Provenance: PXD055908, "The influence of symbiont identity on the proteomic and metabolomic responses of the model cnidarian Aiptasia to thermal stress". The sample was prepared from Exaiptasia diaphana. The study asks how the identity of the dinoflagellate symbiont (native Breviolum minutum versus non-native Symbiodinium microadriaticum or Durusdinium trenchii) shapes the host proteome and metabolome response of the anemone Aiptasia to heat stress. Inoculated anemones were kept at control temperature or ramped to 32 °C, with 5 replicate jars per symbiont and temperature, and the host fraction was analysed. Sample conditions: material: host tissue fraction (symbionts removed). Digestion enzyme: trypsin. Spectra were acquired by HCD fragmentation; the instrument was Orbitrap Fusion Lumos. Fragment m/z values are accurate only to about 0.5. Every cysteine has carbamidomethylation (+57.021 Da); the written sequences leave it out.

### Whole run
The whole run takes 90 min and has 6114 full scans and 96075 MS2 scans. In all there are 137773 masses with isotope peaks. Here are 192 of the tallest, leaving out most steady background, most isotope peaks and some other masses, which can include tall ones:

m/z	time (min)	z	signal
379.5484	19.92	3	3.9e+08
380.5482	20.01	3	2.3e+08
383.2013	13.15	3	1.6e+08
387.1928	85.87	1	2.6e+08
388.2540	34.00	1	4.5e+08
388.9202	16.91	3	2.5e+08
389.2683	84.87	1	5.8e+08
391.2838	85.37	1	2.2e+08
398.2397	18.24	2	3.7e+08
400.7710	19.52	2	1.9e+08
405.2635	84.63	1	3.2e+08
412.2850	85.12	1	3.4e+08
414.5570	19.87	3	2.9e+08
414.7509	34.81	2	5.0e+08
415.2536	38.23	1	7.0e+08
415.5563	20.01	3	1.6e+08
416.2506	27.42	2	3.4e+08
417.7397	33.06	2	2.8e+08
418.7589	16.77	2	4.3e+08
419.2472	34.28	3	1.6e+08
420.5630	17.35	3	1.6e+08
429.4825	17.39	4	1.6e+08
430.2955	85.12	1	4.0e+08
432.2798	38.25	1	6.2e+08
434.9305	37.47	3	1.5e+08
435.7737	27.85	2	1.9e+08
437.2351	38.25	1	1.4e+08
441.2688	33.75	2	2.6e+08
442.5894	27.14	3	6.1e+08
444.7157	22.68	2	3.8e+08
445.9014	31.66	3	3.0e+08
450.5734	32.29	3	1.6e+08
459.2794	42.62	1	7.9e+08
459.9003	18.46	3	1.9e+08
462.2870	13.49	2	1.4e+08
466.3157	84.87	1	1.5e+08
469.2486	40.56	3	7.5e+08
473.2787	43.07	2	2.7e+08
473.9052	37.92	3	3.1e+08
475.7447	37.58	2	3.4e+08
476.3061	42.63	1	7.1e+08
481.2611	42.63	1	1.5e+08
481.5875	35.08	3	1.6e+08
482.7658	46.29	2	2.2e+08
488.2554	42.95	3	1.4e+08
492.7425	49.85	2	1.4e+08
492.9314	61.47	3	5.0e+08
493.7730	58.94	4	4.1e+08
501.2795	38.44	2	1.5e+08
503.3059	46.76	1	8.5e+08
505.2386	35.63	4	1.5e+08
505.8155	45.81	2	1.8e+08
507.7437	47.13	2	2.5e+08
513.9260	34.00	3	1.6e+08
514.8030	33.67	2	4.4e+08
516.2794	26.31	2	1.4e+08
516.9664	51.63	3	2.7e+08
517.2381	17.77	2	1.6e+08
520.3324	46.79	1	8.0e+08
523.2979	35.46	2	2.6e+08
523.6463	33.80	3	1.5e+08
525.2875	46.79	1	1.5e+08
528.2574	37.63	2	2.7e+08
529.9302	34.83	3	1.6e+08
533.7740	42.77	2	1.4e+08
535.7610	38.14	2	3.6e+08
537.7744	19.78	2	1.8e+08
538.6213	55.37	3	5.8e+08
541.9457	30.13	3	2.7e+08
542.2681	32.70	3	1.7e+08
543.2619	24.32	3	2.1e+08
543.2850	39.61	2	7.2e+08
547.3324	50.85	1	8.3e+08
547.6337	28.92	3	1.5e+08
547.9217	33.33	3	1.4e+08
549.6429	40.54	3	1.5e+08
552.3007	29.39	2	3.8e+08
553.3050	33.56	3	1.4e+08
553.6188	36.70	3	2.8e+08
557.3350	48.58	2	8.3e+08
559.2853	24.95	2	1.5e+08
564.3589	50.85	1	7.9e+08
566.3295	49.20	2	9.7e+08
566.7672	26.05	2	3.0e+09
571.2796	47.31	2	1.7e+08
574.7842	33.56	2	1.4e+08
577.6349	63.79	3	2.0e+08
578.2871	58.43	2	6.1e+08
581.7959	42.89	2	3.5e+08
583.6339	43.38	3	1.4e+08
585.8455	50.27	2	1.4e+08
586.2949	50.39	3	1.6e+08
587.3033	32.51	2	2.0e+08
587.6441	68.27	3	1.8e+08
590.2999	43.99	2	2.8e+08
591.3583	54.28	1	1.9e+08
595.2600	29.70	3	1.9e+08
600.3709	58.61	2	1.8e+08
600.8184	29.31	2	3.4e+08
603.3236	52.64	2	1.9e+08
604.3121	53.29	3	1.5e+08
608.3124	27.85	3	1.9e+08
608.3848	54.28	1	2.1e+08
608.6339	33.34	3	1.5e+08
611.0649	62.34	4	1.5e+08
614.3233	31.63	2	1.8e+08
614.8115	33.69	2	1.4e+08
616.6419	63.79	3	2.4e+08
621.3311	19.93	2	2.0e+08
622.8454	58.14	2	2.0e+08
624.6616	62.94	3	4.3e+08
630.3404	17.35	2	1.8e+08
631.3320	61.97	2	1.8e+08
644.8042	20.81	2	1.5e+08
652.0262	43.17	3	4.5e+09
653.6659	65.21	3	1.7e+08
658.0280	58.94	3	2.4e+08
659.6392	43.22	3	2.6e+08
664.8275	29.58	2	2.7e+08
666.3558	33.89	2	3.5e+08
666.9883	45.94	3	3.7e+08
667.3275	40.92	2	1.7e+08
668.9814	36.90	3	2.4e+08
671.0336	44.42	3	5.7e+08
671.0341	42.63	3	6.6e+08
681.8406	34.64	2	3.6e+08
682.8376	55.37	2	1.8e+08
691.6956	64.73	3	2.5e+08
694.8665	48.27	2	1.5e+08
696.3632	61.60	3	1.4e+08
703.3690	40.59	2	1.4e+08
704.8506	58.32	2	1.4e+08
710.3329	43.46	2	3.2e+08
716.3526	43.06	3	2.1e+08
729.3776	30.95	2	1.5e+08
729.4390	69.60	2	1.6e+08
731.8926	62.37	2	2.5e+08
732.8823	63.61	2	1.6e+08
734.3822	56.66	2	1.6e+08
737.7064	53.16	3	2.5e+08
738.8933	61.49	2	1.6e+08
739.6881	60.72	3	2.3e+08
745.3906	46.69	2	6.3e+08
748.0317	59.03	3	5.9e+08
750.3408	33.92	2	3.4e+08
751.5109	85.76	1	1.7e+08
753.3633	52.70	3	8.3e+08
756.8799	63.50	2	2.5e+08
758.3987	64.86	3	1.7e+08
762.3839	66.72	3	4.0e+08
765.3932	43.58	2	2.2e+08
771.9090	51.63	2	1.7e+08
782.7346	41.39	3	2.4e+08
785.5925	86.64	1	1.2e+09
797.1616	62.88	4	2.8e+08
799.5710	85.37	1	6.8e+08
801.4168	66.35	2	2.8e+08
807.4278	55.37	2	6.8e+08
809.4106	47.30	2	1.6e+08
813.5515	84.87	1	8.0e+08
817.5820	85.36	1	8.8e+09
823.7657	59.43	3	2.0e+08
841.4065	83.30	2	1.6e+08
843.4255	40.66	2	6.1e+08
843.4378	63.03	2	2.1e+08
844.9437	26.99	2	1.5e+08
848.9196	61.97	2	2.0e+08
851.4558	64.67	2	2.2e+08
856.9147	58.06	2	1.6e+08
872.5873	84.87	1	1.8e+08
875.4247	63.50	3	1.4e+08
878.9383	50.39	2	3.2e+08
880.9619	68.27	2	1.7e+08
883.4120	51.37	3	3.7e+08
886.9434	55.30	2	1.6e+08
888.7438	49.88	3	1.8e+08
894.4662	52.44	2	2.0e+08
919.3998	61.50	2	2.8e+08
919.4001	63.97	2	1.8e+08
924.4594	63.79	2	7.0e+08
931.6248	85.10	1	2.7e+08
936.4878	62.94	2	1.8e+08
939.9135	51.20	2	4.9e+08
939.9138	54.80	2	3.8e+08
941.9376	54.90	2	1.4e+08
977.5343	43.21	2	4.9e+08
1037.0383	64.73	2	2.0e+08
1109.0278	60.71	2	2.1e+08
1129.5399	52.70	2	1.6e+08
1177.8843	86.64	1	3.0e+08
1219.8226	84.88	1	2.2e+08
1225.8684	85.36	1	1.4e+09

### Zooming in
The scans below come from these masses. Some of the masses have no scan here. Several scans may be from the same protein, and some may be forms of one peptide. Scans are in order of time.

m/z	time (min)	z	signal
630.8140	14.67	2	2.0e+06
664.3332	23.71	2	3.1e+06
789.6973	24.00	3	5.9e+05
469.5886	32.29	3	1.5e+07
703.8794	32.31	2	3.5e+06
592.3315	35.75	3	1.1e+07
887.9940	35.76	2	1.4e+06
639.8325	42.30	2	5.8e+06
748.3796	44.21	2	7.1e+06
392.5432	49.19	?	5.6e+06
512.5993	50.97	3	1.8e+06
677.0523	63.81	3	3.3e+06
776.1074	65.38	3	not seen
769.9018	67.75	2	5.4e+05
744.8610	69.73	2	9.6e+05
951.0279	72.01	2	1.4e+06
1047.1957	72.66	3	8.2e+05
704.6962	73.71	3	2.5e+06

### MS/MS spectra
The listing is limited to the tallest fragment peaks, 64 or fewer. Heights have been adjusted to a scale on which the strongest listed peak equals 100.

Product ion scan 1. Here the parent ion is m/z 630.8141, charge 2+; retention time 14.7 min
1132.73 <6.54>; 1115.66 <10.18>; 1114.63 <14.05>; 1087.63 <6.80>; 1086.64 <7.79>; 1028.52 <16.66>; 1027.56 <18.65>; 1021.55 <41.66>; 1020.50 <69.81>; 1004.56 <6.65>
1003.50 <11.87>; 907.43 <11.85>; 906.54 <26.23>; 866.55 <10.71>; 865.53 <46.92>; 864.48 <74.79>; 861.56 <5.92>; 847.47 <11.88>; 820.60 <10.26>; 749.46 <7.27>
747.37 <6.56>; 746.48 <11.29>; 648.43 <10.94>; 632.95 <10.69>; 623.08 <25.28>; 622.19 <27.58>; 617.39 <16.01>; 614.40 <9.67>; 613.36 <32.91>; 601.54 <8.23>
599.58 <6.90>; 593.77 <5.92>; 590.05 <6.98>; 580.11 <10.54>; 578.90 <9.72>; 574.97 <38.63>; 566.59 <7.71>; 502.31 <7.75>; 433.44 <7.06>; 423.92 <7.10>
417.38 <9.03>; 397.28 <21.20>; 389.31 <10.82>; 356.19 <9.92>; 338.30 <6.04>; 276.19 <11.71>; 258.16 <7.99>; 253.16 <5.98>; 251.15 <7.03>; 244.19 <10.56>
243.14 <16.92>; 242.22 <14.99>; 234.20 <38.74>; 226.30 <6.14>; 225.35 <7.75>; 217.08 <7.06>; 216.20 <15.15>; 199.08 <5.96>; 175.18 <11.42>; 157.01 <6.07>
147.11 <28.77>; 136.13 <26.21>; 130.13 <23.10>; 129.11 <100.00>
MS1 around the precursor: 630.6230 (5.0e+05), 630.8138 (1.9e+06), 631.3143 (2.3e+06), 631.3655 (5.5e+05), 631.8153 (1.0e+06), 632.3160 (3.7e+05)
What each peak is:
y1 +K: 147.11
y2 +S: 234.20
y3 +Y: 397.28
y5 +TD: 613.36
b3 +RLY: 433.44
b5 +SQ: 648.43
b6 +T: 749.46
b7 +D: 864.48
b8 +Y: 1027.56
b9 +S: 1114.63
y2-H2O: 216.20
b2-NH3: 253.16
b4-H2O: 502.31
b7-NH3: 847.47
a1: 129.11
a2: 242.22
prec-H2O²⁺: 622.19
Y immonium: 136.13
y5 isotope: 614.40
b7 isotope: 865.53
b9 isotope: 1115.66
Candidate peptides:
- RLYSQTDYSK [secure]
From: NADH dehydrogenase [ubiquinone] 1 alpha subcomplex subunit 4 (A0A913YA90)

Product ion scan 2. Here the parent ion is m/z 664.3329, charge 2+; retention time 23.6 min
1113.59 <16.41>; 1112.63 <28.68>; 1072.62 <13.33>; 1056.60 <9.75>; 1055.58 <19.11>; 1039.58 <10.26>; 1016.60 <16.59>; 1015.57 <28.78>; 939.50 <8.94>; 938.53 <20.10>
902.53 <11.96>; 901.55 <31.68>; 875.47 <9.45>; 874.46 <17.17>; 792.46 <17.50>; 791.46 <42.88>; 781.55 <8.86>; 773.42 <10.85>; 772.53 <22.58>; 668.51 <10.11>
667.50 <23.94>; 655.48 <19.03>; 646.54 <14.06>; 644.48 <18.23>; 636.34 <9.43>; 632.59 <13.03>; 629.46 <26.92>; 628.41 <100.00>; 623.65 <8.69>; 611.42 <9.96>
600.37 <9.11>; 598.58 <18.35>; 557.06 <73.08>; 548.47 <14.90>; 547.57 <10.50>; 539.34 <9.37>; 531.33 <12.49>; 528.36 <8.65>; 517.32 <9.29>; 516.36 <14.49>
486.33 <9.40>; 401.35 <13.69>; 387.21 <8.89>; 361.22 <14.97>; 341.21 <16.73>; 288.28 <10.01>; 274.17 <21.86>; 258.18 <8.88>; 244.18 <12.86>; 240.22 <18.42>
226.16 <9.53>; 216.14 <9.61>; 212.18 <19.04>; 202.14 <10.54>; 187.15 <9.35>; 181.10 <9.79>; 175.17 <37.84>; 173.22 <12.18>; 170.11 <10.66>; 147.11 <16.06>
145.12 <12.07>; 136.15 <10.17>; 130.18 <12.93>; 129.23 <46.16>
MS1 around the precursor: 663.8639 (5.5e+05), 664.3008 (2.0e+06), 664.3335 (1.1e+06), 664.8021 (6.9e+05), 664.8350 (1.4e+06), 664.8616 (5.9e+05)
What each peak is:
y1 +R: 175.17
y2 +I: 288.28
y3 +L: 401.35
y4 +D: 516.36
y5 +Q: 644.48
y6 +Q: 772.53
y7 +E: 901.55
y8 +N: 1015.57
y9 +P: 1112.63
y9²⁺: 557.06
b3 +GGT: 216.14
b6-NH3: 539.34
prec-H2O²⁺: 655.48
y6 isotope: 773.42
y7 isotope: 902.53
y8 isotope: 1016.60
y9 isotope: 1113.59
Candidate peptides:
- GGTPNEQQDLIR [secure]
From: Aminopeptidase (A0A913XCV6)

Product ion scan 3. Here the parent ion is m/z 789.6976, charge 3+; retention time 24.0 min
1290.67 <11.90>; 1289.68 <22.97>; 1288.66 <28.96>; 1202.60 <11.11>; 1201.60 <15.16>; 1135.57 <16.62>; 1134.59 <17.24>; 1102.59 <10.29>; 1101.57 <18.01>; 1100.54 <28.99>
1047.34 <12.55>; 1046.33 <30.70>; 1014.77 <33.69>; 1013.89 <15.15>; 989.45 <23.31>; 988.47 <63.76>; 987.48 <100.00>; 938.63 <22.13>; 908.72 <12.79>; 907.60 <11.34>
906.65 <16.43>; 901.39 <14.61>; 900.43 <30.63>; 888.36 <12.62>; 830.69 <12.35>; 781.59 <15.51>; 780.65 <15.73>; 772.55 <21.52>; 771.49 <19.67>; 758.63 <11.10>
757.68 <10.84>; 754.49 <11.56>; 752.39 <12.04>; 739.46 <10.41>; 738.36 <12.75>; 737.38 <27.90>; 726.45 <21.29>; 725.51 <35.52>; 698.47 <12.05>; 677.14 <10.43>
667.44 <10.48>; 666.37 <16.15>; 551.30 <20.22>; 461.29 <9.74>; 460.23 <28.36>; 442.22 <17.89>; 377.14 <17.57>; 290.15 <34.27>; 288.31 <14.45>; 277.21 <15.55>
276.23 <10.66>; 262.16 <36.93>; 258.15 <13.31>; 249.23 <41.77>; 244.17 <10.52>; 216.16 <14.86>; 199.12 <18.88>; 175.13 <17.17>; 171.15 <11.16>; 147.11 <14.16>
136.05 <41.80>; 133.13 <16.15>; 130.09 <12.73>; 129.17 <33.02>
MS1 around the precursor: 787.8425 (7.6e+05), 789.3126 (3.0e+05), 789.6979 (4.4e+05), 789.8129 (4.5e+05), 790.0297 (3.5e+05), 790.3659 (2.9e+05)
What each peak is:
y1 +K: 147.11
y2 +E: 276.23
y6: 752.39
y9 +PER: 1134.59
y13²⁺: 830.69
y14²⁺ +D: 888.36
y15²⁺ +T: 938.63
b2 +LY: 277.21
b15²⁺: 900.43
y1-H2O: 129.17
y2-H2O: 258.15
y4-NH3: 551.30
a2: 249.23
y17²⁺ or b17²⁺: 1046.33
Y immonium: 136.05
Candidate peptides:
- LYSQTDYSKM(+15.99)PERPSYEEK [secure]
From: NADH dehydrogenase [ubiquinone] 1 alpha subcomplex subunit 4 (A0A913YA90)

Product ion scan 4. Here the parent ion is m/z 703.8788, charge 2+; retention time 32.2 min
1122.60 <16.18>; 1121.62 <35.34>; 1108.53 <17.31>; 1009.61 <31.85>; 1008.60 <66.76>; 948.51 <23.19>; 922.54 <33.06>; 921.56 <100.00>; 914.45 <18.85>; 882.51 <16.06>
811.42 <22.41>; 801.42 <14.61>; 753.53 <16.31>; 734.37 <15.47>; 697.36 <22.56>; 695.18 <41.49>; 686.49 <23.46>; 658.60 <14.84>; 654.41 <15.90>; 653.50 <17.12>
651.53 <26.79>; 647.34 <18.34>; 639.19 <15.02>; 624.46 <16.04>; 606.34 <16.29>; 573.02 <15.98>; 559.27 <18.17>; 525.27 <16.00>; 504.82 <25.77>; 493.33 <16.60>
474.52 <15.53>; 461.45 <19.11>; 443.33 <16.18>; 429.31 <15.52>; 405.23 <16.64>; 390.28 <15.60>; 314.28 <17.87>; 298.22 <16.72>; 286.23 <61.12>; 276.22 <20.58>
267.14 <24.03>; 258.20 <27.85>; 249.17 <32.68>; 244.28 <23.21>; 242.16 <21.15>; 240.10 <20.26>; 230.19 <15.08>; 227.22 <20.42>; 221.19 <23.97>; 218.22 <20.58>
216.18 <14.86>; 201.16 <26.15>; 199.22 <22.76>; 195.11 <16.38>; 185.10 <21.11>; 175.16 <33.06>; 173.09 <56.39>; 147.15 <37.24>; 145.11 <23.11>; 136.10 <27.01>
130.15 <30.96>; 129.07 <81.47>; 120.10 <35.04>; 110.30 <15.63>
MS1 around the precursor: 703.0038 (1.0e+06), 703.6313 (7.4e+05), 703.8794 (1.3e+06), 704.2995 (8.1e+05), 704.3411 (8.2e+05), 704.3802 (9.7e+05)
What each peak is:
y1 +K: 147.15
y3 +DK: 390.28
y5 +SF: 624.46
y8 +PEA: 921.56
y8²⁺: 461.45
y9 +S: 1008.60
y9²⁺: 504.82
y10 +L: 1121.62
y12²⁺ +AL: 653.50
b2 +TA: 173.09
b3 +L: 286.23
y1-H2O: 129.07
y5-H2O: 606.34
a2: 145.11
a3 or y2-NH3: 258.20
prec-H2O²⁺: 695.18
F immonium: 120.10
y8 isotope: 922.54
y9 isotope: 1009.61
y10 isotope: 1122.60
Candidate peptides:
- TALLSPEASFDKK [secure]
From: NADH dehydrogenase [ubiquinone] 1 alpha subcomplex subunit 4 (A0A913YA90)

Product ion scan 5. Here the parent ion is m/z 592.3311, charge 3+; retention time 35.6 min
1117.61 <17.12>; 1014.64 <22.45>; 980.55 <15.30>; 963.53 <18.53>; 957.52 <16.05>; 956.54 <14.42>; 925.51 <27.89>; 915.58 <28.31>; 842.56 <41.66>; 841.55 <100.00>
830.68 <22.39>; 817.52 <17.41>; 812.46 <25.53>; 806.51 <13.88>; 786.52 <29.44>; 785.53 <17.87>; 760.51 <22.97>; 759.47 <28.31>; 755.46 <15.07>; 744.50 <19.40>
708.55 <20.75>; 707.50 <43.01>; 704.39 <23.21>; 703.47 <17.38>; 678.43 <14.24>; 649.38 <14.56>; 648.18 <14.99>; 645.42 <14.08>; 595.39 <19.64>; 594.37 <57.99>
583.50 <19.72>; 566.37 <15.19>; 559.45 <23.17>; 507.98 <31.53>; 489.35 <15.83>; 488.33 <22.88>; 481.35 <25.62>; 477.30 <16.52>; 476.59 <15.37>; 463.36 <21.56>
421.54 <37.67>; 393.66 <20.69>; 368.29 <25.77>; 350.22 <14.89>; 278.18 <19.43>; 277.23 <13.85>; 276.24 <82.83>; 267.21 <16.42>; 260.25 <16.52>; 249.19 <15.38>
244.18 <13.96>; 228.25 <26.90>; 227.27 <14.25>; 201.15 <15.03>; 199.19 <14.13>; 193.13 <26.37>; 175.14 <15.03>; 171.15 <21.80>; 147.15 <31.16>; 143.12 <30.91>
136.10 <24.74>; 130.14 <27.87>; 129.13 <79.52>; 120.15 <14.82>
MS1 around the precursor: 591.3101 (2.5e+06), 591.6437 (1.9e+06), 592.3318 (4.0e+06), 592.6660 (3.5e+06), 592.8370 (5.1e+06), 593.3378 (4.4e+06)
What each peak is:
y1 +R: 175.14
y2 +T: 276.24
y4 +PD: 488.33
y7 +GAK: 744.50
y8 +P: 841.55
y8²⁺: 421.54
y12²⁺: 648.18
y13²⁺ +I: 704.39
b2 +(+42.01)-SH: 267.21
b3 +T: 368.29
b4 +I: 481.35
b5 +L: 594.37
b6 +L: 707.50
b7 +V: 806.51
b2-H2O: 249.19
b3-H2O: 350.22
b4-H2O: 463.36
a5: 566.37
b5 isotope: 595.39
b6 isotope: 708.55
y8 isotope: 842.56
Candidate peptides:
- (+42.01)-SHTILLVQPGAKPDTR [secure]
From: Enhancer of rudimentary homolog (A0A913YBH9)

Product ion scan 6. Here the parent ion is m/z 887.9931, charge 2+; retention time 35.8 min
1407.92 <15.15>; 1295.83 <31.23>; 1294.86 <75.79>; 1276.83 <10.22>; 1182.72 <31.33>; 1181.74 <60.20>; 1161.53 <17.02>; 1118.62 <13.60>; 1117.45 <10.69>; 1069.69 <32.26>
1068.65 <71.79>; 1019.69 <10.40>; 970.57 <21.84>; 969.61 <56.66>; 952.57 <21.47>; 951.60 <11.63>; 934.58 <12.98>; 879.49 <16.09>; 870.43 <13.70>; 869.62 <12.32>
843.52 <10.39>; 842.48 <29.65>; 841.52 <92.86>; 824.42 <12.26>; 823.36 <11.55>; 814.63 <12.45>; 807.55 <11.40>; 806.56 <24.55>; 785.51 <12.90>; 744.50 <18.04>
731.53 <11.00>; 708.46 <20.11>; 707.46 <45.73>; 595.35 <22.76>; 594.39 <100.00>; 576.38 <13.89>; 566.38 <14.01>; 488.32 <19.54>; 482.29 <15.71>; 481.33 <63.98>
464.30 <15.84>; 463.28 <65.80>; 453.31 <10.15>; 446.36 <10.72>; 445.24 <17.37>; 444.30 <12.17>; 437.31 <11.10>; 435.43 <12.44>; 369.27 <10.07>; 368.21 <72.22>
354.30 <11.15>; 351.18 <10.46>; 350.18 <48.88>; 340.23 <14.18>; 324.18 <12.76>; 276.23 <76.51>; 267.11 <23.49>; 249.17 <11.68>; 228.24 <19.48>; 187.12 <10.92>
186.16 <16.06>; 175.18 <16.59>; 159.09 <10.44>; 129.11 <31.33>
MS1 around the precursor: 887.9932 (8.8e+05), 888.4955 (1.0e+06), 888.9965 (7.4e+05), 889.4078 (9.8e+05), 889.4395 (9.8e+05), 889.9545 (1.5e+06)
Same neutral mass as scan 5, in a different charge state and at about the same time. Recurring here: that scan's b5, b6, b7, y1, y2, y4, y7 and y8.
What each peak is:
y1 +R: 175.18
y2 +T: 276.23
y4 +PD: 488.32
y7 +GAK: 744.50
y8 +P: 841.52
y9 +Q: 969.61
y10 +V: 1068.65
y11 +L: 1181.74
y12 +L: 1294.86
y13 +I: 1407.92
b2 +(+42.01)-SH: 267.11
b3 +T: 368.21
b4 +I: 481.33
b5 +L: 594.39
b6 +L: 707.46
b7 +V: 806.56
b8 +Q: 934.58
y9-H2O: 951.60
y9-NH3: 952.57
y12-H2O: 1276.83
b2-H2O: 249.17
b3-H2O: 350.18
b4-H2O: 463.28
b5-H2O: 576.38
a3: 340.23
a4: 453.31
a5: 566.38
b3-H2O isotope: 351.18
b3 isotope: 369.27
b4-H2O isotope: 464.30
b4 isotope: 482.29
b5 isotope: 595.35
b6 isotope: 708.46
b7 isotope: 807.55
y8 isotope: 842.48
y9 isotope: 970.57
y10 isotope: 1069.69
y11 isotope: 1182.72
y12 isotope: 1295.83
Candidate peptides:
- (+42.01)-SHTILLVQPGAKPDTR [secure]
From: Enhancer of rudimentary homolog (A0A913YBH9)

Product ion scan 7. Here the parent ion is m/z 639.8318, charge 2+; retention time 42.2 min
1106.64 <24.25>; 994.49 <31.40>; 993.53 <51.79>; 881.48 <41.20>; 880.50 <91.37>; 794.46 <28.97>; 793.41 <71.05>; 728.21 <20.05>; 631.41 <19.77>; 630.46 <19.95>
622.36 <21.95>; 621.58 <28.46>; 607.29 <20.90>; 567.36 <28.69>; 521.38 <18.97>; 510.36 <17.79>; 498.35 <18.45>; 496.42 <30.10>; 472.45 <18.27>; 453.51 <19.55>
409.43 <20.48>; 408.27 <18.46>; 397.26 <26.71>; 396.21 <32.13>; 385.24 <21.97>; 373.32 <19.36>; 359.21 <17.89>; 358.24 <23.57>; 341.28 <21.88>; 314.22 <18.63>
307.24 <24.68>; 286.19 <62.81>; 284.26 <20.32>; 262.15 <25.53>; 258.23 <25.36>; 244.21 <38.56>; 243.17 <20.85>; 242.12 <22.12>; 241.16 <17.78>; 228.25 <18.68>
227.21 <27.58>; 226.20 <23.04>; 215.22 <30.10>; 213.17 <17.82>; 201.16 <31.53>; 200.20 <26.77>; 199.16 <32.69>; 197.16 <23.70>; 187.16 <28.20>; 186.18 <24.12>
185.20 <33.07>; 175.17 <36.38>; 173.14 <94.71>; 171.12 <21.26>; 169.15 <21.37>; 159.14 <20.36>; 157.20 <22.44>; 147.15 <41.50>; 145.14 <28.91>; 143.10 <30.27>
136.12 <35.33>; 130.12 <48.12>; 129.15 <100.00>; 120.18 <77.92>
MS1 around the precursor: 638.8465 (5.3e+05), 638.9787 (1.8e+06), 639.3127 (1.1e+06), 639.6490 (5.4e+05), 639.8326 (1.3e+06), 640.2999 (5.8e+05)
Compared with scan 4, this peptide measures about 128.09 Da lighter. The peaks in common include that scan's b2, b3 and y1. Shifted by that mass: that scan's y3 to 262.15 (y2 here), y5 to 496.42 (y4 here), y8 to 793.41 (y7 here), y9 to 880.50 (y8 here), y10 to 993.53 (y9 here).
What each peak is:
y1 +K: 147.15
y2 +D: 262.15
y4 +SF: 496.42
y5 +A: 567.36
y7 +PE: 793.41
y8 +S: 880.50
y9 +L: 993.53
y10 +L: 1106.64
b2 +TA: 173.14
b3 +L: 286.19
y1-H2O: 129.15
y2-H2O: 244.21
a2: 145.14
a3: 258.23
F immonium: 120.18
y7 isotope: 794.46
y8 isotope: 881.48
y9 isotope: 994.49
Candidate peptides:
- TALLSPEASFDK [secure]
From: NADH dehydrogenase [ubiquinone] 1 alpha subcomplex subunit 4 (A0A913YA90)

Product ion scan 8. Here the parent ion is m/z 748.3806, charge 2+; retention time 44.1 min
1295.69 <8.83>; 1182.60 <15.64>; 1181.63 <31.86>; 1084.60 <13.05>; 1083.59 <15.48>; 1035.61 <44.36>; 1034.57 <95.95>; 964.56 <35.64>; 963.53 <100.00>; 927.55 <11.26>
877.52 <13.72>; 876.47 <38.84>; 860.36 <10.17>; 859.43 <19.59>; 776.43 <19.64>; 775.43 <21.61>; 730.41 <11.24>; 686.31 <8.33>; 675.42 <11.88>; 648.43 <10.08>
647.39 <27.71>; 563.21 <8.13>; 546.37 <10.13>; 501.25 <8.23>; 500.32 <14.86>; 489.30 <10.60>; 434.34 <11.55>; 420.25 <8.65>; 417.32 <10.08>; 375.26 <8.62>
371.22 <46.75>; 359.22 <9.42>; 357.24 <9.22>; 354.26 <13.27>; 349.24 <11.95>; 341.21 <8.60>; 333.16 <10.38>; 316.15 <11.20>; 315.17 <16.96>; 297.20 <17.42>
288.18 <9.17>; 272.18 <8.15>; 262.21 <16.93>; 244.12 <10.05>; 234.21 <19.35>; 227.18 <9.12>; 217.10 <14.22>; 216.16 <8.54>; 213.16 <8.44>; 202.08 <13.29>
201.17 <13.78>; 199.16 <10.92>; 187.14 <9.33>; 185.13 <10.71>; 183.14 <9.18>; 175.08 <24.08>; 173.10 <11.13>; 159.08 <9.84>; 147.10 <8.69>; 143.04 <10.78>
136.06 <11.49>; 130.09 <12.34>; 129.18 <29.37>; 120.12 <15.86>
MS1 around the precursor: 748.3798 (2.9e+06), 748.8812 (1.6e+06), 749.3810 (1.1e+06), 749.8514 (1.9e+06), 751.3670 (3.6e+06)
What each peak is:
y1 +R: 175.08
y3 +PV: 371.22
y4 +E: 500.32
y5 +F: 647.39
y6 +Q: 775.43
y7 +T: 876.47
y8 +S: 963.53
y9 +A: 1034.57
y10 +F: 1181.63
y11 +N: 1295.69
b2 +LS: 201.17
b3 +N: 315.17
y3-NH3: 354.26
y7-NH3: 859.43
b2-H2O: 183.14
b3-H2O: 297.20
a2: 173.10
a4: 434.34
F immonium: 120.12
y5 isotope: 648.43
y7-NH3 isotope: 860.36
y7 isotope: 877.52
y8 isotope: 964.56
y9 isotope: 1035.61
y10 isotope: 1182.60
Candidate peptides:
- LSNFASTQFEPVR [secure]
From: Aminopeptidase (A0A913XCV6)

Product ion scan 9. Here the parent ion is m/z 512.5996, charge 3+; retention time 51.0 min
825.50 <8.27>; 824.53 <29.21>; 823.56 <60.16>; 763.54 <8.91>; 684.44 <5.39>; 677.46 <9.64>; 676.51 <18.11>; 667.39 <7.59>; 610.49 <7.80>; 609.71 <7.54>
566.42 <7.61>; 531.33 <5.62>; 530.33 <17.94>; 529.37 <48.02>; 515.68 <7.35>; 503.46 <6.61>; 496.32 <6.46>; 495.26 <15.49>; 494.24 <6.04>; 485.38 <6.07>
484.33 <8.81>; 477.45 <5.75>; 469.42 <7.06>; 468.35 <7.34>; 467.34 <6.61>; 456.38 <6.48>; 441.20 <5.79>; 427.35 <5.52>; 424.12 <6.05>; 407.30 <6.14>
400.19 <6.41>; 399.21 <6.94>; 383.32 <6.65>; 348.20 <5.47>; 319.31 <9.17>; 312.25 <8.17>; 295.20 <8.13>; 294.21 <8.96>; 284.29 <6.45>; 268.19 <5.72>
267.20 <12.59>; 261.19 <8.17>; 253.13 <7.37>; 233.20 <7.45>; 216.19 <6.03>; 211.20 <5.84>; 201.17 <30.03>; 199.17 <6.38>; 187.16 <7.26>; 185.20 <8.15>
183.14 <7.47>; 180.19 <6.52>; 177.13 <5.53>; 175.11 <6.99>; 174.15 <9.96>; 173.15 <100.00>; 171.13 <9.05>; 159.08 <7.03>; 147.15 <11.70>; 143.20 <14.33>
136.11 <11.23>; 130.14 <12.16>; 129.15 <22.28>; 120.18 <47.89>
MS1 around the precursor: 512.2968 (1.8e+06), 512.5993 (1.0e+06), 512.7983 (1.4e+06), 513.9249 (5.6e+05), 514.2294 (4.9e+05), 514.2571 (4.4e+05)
What each peak is:
y1 +K: 147.15
y2 +F: 294.21
y3 +I: 407.30
y10²⁺: 566.42
b2 +LG: 171.13
y1-H2O: 129.15
a2: 143.20
F immonium: 120.18
Candidate peptides:
- LGFSTSGNHLDIFK [probable]
From: Aminopeptidase (A0A913XCV6)

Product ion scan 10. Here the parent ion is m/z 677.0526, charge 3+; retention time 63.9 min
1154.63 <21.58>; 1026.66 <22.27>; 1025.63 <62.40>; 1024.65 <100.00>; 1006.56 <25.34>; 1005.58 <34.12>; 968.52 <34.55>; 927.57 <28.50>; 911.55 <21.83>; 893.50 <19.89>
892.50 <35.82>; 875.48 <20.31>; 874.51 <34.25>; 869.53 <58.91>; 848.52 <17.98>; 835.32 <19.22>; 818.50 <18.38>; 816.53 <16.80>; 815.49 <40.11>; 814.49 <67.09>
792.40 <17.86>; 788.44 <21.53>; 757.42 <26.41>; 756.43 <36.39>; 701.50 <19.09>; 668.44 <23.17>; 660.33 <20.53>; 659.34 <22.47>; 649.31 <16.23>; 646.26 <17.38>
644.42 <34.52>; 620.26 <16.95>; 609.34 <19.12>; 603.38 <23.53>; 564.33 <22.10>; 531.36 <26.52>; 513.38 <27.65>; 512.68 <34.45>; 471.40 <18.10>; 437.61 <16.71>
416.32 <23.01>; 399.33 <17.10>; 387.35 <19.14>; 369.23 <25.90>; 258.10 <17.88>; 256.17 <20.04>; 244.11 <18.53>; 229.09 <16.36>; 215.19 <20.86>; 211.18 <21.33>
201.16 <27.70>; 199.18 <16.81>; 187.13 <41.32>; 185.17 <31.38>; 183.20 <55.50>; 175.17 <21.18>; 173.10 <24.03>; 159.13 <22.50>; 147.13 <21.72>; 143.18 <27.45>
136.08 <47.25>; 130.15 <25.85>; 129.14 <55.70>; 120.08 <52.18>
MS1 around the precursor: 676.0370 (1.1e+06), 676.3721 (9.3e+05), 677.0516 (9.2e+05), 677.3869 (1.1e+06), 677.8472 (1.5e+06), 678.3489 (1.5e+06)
What each peak is:
y1 +R: 175.17
y3 +LQ: 416.32
y4 +D: 531.36
y5 +L: 644.42
y7 +GI: 814.49
y8 +I: 927.57
y9 +P: 1024.65
y11²⁺ +TI: 620.26
b7: 603.38
b10 +TST: 892.50
b11 +I: 1005.58
b10-H2O: 874.51
a3: 215.19
F immonium: 120.08
y7 isotope: 815.49
b10-H2O isotope: 875.48
b10 isotope: 893.50
b11 isotope: 1006.56
y9 isotope: 1025.63
Candidate peptides:
- KGGVGGFTSTIPIGILDLQR [secure]
From: CUB domain-containing protein (A0A913XYC7)

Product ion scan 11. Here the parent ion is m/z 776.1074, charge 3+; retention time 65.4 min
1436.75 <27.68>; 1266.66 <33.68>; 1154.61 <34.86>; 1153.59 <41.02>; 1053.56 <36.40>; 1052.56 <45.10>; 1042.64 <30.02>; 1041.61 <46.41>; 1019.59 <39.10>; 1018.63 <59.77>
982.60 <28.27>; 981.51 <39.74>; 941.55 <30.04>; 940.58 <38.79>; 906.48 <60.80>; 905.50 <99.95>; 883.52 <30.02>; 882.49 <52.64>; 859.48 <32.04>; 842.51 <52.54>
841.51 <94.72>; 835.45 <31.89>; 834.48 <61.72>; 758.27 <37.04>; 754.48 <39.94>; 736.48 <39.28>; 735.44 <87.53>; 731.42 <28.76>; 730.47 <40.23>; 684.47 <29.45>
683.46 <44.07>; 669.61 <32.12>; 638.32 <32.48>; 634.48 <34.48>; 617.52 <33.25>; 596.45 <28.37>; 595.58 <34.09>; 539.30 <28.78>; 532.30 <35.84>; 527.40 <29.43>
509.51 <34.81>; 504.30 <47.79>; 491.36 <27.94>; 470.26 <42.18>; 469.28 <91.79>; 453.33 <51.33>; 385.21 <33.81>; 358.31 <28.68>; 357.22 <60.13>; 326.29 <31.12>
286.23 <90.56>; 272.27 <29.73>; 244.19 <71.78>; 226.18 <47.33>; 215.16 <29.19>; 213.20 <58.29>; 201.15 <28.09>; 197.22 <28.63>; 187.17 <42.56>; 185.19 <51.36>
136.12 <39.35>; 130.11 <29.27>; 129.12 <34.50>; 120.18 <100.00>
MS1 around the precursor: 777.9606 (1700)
What each peak is:
y2 +PK: 244.19
y4 +PQ: 469.28
y6 +TL: 683.46
y7 +A: 754.48
y8 +S: 841.51
y9 +V: 940.58
b2 +VL: 213.20
b3 +I: 326.29
b5 +YQ: 617.52
b6 +I: 730.47
b7 +E: 859.48
y1-H2O: 129.12
y2-H2O: 226.18
a2: 185.19
y10 or b19²⁺: 1041.61
Y immonium: 136.12
y8 isotope: 842.51
Candidate peptides:
- VLIYQIEPSQLTVSATLPQPK picked at isotope +1 [secure]
From: Integrin alpha-2 domain-containing protein (A0A913XS43)

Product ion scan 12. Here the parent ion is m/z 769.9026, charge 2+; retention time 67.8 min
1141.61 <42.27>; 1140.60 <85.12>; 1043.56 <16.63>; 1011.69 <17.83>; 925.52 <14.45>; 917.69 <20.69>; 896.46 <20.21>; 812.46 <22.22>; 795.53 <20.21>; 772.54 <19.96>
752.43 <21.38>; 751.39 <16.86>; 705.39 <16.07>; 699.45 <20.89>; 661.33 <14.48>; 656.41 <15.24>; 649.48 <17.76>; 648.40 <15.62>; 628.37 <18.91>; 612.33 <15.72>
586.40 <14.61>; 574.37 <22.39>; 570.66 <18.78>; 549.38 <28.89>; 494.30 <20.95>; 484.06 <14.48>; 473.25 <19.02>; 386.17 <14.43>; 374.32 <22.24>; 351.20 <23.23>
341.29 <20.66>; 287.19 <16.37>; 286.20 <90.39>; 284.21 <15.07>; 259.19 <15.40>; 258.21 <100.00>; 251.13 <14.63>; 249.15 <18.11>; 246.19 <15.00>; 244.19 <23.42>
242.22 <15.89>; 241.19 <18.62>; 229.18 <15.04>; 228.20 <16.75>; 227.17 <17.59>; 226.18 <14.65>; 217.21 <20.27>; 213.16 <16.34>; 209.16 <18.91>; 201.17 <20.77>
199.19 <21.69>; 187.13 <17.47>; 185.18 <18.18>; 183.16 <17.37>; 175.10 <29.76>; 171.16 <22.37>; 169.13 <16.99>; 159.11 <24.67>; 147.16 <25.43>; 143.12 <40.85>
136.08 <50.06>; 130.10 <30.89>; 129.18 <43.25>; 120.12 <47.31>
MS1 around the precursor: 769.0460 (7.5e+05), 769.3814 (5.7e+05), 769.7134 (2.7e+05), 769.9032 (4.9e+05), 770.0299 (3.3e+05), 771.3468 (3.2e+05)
What each peak is:
y1 +K: 147.16
y5: 549.38
y6 +V: 648.40
y7 +F: 795.53
y8 +T: 896.46
y9 +F: 1043.56
y10 +P: 1140.60
b2 +WV: 286.20
y1-H2O: 129.18
y2-NH3: 244.19
a2: 258.21
F immonium: 120.12
y10 isotope: 1141.61
Candidate peptides:
- WVIPFTFVSSNNK [secure]
From: Aminopeptidase (A0A913XCV6)

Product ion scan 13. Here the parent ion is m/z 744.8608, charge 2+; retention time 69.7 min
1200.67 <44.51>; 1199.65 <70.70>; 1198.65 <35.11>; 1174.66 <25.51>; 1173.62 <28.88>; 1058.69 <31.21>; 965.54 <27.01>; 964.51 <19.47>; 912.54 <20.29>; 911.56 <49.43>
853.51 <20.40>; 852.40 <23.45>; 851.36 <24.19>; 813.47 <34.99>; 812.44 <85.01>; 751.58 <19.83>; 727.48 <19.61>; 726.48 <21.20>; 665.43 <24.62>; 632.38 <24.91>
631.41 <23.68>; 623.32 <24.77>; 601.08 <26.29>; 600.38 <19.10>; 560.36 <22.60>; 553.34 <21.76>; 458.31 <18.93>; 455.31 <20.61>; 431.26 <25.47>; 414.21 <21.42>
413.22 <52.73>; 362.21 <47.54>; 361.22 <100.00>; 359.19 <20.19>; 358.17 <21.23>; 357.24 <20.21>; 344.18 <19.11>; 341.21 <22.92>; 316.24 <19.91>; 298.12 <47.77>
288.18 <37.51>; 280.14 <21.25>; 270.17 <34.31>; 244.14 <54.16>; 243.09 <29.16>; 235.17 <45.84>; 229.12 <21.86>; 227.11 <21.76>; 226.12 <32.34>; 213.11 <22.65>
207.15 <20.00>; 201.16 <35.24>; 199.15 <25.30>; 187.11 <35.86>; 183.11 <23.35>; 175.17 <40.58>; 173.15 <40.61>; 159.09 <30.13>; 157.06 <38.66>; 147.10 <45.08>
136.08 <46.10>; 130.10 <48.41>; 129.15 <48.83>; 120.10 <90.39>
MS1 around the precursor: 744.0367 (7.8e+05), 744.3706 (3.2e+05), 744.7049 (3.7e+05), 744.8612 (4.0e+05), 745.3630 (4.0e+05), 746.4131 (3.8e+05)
What each peak is:
y1 +K: 147.10
y5: 665.43
y6 +F: 812.44
y7 +V: 911.56
y8 +F: 1058.69
y9 +D: 1173.62
b2 +EW: 316.24
b3 +D: 431.26
y1-H2O: 129.15
y2-NH3: 243.09
b2-H2O: 298.12
b3-H2O: 413.22
b4-H2O: 560.36
a2: 288.18
F immonium: 120.10
Y immonium: 136.08
W immonium: 159.09
y6 isotope: 813.47
y7 isotope: 912.54
y9 isotope: 1174.66
Candidate peptides:
- EWDFVFNQYLK [secure]
From: Aminopeptidase (A0A913XCV6)

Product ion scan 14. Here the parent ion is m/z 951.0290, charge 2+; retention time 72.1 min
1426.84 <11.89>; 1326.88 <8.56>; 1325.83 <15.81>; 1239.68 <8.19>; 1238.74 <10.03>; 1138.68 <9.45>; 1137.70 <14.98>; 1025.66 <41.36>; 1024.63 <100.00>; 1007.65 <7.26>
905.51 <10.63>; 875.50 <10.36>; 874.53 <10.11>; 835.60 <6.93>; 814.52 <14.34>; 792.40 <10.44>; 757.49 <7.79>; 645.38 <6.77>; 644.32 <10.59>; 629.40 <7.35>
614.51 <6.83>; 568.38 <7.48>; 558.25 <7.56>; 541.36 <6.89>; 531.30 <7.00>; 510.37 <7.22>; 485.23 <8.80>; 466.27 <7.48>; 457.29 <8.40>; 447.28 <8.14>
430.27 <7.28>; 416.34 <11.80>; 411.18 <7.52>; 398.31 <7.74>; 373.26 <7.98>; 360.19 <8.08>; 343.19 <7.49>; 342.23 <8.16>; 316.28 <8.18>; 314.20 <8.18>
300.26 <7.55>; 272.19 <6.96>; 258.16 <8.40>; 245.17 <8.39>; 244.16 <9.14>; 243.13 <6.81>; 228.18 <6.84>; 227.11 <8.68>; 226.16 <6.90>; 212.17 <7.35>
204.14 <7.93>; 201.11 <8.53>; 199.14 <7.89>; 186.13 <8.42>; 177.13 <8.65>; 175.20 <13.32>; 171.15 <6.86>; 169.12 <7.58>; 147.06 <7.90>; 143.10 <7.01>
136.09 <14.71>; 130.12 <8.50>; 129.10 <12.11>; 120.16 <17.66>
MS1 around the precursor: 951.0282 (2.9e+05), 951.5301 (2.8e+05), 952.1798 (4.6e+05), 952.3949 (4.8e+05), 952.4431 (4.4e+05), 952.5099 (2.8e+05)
Against scan 10, the neutral mass is about 128.09 Da lighter. Shared peaks include scan 10's y1, y3, y4, y5, y7 and y9.
What each peak is:
y1 +R: 175.20
y3 +LQ: 416.34
y4 +D: 531.30
y5 +L: 644.32
y6 +I: 757.49
y7 +G: 814.52
y9 +PI: 1024.63
y10 +I: 1137.70
y11 +T: 1238.74
y12 +S: 1325.83
y13 +T: 1426.84
y3-H2O: 398.31
y9-NH3: 1007.65
y16-H2O²⁺: 835.60
b6-H2O: 457.29
b7-H2O: 558.25
a3: 186.13
a4: 243.13
a5: 300.26
a6: 447.28
F immonium: 120.16
y9 isotope: 1025.66
y10 isotope: 1138.68
y12 isotope: 1326.88
Candidate peptides:
- GGVGGFTSTIPIGILDLQR [secure]
From: CUB domain-containing protein (A0A913XYC7)

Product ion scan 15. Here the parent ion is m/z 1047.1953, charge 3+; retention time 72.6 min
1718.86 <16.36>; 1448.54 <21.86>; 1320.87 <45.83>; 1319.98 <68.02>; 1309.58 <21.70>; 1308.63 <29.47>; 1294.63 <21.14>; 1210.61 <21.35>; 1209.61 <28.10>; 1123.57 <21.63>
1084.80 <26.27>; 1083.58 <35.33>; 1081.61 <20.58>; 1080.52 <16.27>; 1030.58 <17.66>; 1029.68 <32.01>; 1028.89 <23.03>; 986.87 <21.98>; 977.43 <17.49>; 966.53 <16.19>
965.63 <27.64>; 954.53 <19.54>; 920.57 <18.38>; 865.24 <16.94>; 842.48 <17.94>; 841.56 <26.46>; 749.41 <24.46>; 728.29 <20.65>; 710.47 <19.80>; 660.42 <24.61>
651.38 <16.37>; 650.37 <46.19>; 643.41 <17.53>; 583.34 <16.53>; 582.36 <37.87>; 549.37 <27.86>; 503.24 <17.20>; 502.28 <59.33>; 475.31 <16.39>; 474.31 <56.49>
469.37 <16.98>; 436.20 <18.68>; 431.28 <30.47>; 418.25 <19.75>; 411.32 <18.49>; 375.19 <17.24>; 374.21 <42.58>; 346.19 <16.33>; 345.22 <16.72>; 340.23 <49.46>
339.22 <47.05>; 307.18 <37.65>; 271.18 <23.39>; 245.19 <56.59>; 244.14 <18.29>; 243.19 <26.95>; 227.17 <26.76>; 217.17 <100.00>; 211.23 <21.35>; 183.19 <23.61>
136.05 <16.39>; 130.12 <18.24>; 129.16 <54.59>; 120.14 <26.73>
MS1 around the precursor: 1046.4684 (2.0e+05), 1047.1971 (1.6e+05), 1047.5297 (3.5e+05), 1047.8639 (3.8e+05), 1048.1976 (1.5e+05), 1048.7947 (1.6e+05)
What each peak is:
y4: 502.28
y9²⁺: 549.37
b2 +LE: 243.19
b8: 920.57
b17²⁺: 965.63
b23²⁺: 1319.98
y1-H2O: 129.16
y9-NH3: 1080.52
y3 or b3: 374.21
F immonium: 120.14
Y immonium: 136.05
Candidate peptides:
- LEMEGCSLVKSSSNRHNIFYSVVQLNK [probable]
From: DNA 3'-5' helicase (A0A913WNU8)

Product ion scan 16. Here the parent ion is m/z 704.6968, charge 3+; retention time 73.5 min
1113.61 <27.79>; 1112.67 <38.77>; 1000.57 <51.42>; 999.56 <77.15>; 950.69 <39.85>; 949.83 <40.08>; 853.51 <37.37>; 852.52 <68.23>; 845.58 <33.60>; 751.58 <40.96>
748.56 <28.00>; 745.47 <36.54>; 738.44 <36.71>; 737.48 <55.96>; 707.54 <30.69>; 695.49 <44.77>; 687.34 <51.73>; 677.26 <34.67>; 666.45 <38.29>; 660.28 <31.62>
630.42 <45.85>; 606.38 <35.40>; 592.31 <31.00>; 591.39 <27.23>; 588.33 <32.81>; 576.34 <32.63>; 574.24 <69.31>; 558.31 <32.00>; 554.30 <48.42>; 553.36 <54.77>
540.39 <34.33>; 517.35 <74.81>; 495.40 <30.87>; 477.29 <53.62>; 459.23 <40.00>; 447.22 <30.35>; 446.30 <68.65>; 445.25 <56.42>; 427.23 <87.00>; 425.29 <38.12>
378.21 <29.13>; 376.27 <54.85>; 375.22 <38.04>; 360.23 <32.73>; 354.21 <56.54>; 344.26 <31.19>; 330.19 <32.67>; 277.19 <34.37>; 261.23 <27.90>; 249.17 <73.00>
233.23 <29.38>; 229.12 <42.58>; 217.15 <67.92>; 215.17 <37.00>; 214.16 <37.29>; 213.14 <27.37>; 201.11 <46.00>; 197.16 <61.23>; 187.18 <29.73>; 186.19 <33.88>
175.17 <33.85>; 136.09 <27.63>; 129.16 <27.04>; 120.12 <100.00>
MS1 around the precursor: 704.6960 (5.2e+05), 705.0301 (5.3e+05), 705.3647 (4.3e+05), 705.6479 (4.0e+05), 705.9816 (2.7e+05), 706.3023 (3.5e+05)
What each peak is:
y4: 553.36
y5 +I: 666.45
y6 +A: 737.48
y7 +D: 852.52
y8 +F: 999.56
y9 +I: 1112.67
y12²⁺ +IFE: 751.58
b2 +VN: 214.16
y1-H2O: 129.16
a2: 186.19
F immonium: 120.12
Y immonium: 136.09
y7 isotope: 853.51
y8 isotope: 1000.57
Candidate peptides:
- VNGPNEIFEIFDAISYRK [secure]
From: Aminopeptidase (A0A913XCV6)

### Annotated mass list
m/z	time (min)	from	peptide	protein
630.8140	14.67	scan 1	RLYSQTDYSK	NADH dehydrogenase [ubiquinone] 1 alpha subcomplex subunit 4 (A0A913YA90)
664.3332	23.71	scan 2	GGTPNEQQDLIR	Aminopeptidase (A0A913XCV6)
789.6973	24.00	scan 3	LYSQTDYSKM(+15.99)PERPSYEEK	NADH dehydrogenase [ubiquinone] 1 alpha subcomplex subunit 4 (A0A913YA90)
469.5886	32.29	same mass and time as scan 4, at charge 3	TALLSPEASFDKK	NADH dehydrogenase [ubiquinone] 1 alpha subcomplex subunit 4 (A0A913YA90)
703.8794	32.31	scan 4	TALLSPEASFDKK	NADH dehydrogenase [ubiquinone] 1 alpha subcomplex subunit 4 (A0A913YA90)
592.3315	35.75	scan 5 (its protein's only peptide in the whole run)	(+42.01)-SHTILLVQPGAKPDTR	Enhancer of rudimentary homolog (A0A913YBH9) (rests on one peptide)
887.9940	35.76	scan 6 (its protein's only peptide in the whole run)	(+42.01)-SHTILLVQPGAKPDTR	Enhancer of rudimentary homolog (A0A913YBH9) (rests on one peptide)
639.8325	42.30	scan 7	TALLSPEASFDK	NADH dehydrogenase [ubiquinone] 1 alpha subcomplex subunit 4 (A0A913YA90)
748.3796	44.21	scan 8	LSNFASTQFEPVR	Aminopeptidase (A0A913XCV6)
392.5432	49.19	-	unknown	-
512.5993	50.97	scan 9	LGFSTSGNHLDIFK	Aminopeptidase (A0A913XCV6)
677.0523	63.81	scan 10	KGGVGGFTSTIPIGILDLQR	CUB domain-containing protein (A0A913XYC7)
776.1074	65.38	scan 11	VLIYQIEPSQLTVSATLPQPK picked at isotope +1	Integrin alpha-2 domain-containing protein (A0A913XS43)
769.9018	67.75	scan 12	WVIPFTFVSSNNK	Aminopeptidase (A0A913XCV6)
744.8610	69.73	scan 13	EWDFVFNQYLK	Aminopeptidase (A0A913XCV6)
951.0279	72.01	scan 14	GGVGGFTSTIPIGILDLQR	CUB domain-containing protein (A0A913XYC7)
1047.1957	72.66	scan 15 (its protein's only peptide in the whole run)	LEMEGCSLVKSSSNRHNIFYSVVQLNK	DNA 3'-5' helicase (A0A913WNU8) (rests on one peptide)
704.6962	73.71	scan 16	VNGPNEIFEIFDAISYRK	Aminopeptidase (A0A913XCV6)

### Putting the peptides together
- Scans 1, 3, 4 and 7: 4 peptides of NADH dehydrogenase [ubiquinone] 1 alpha subcomplex subunit 4 (A0A913YA90). These scans cover residues 33-45 and 61-80 of its 80 residues.
- Scans 2, 8, 9, 12, 13 and 16: 6 peptides of Aminopeptidase (A0A913XCV6). These scans cover residues 216-228, 465-482, 592-604, 739-752 and 807-829 of its 970 residues.
- Scans 10 and 14: 2 peptides of CUB domain-containing protein (A0A913XYC7). These scans cover residues 53-72 of its 495 residues.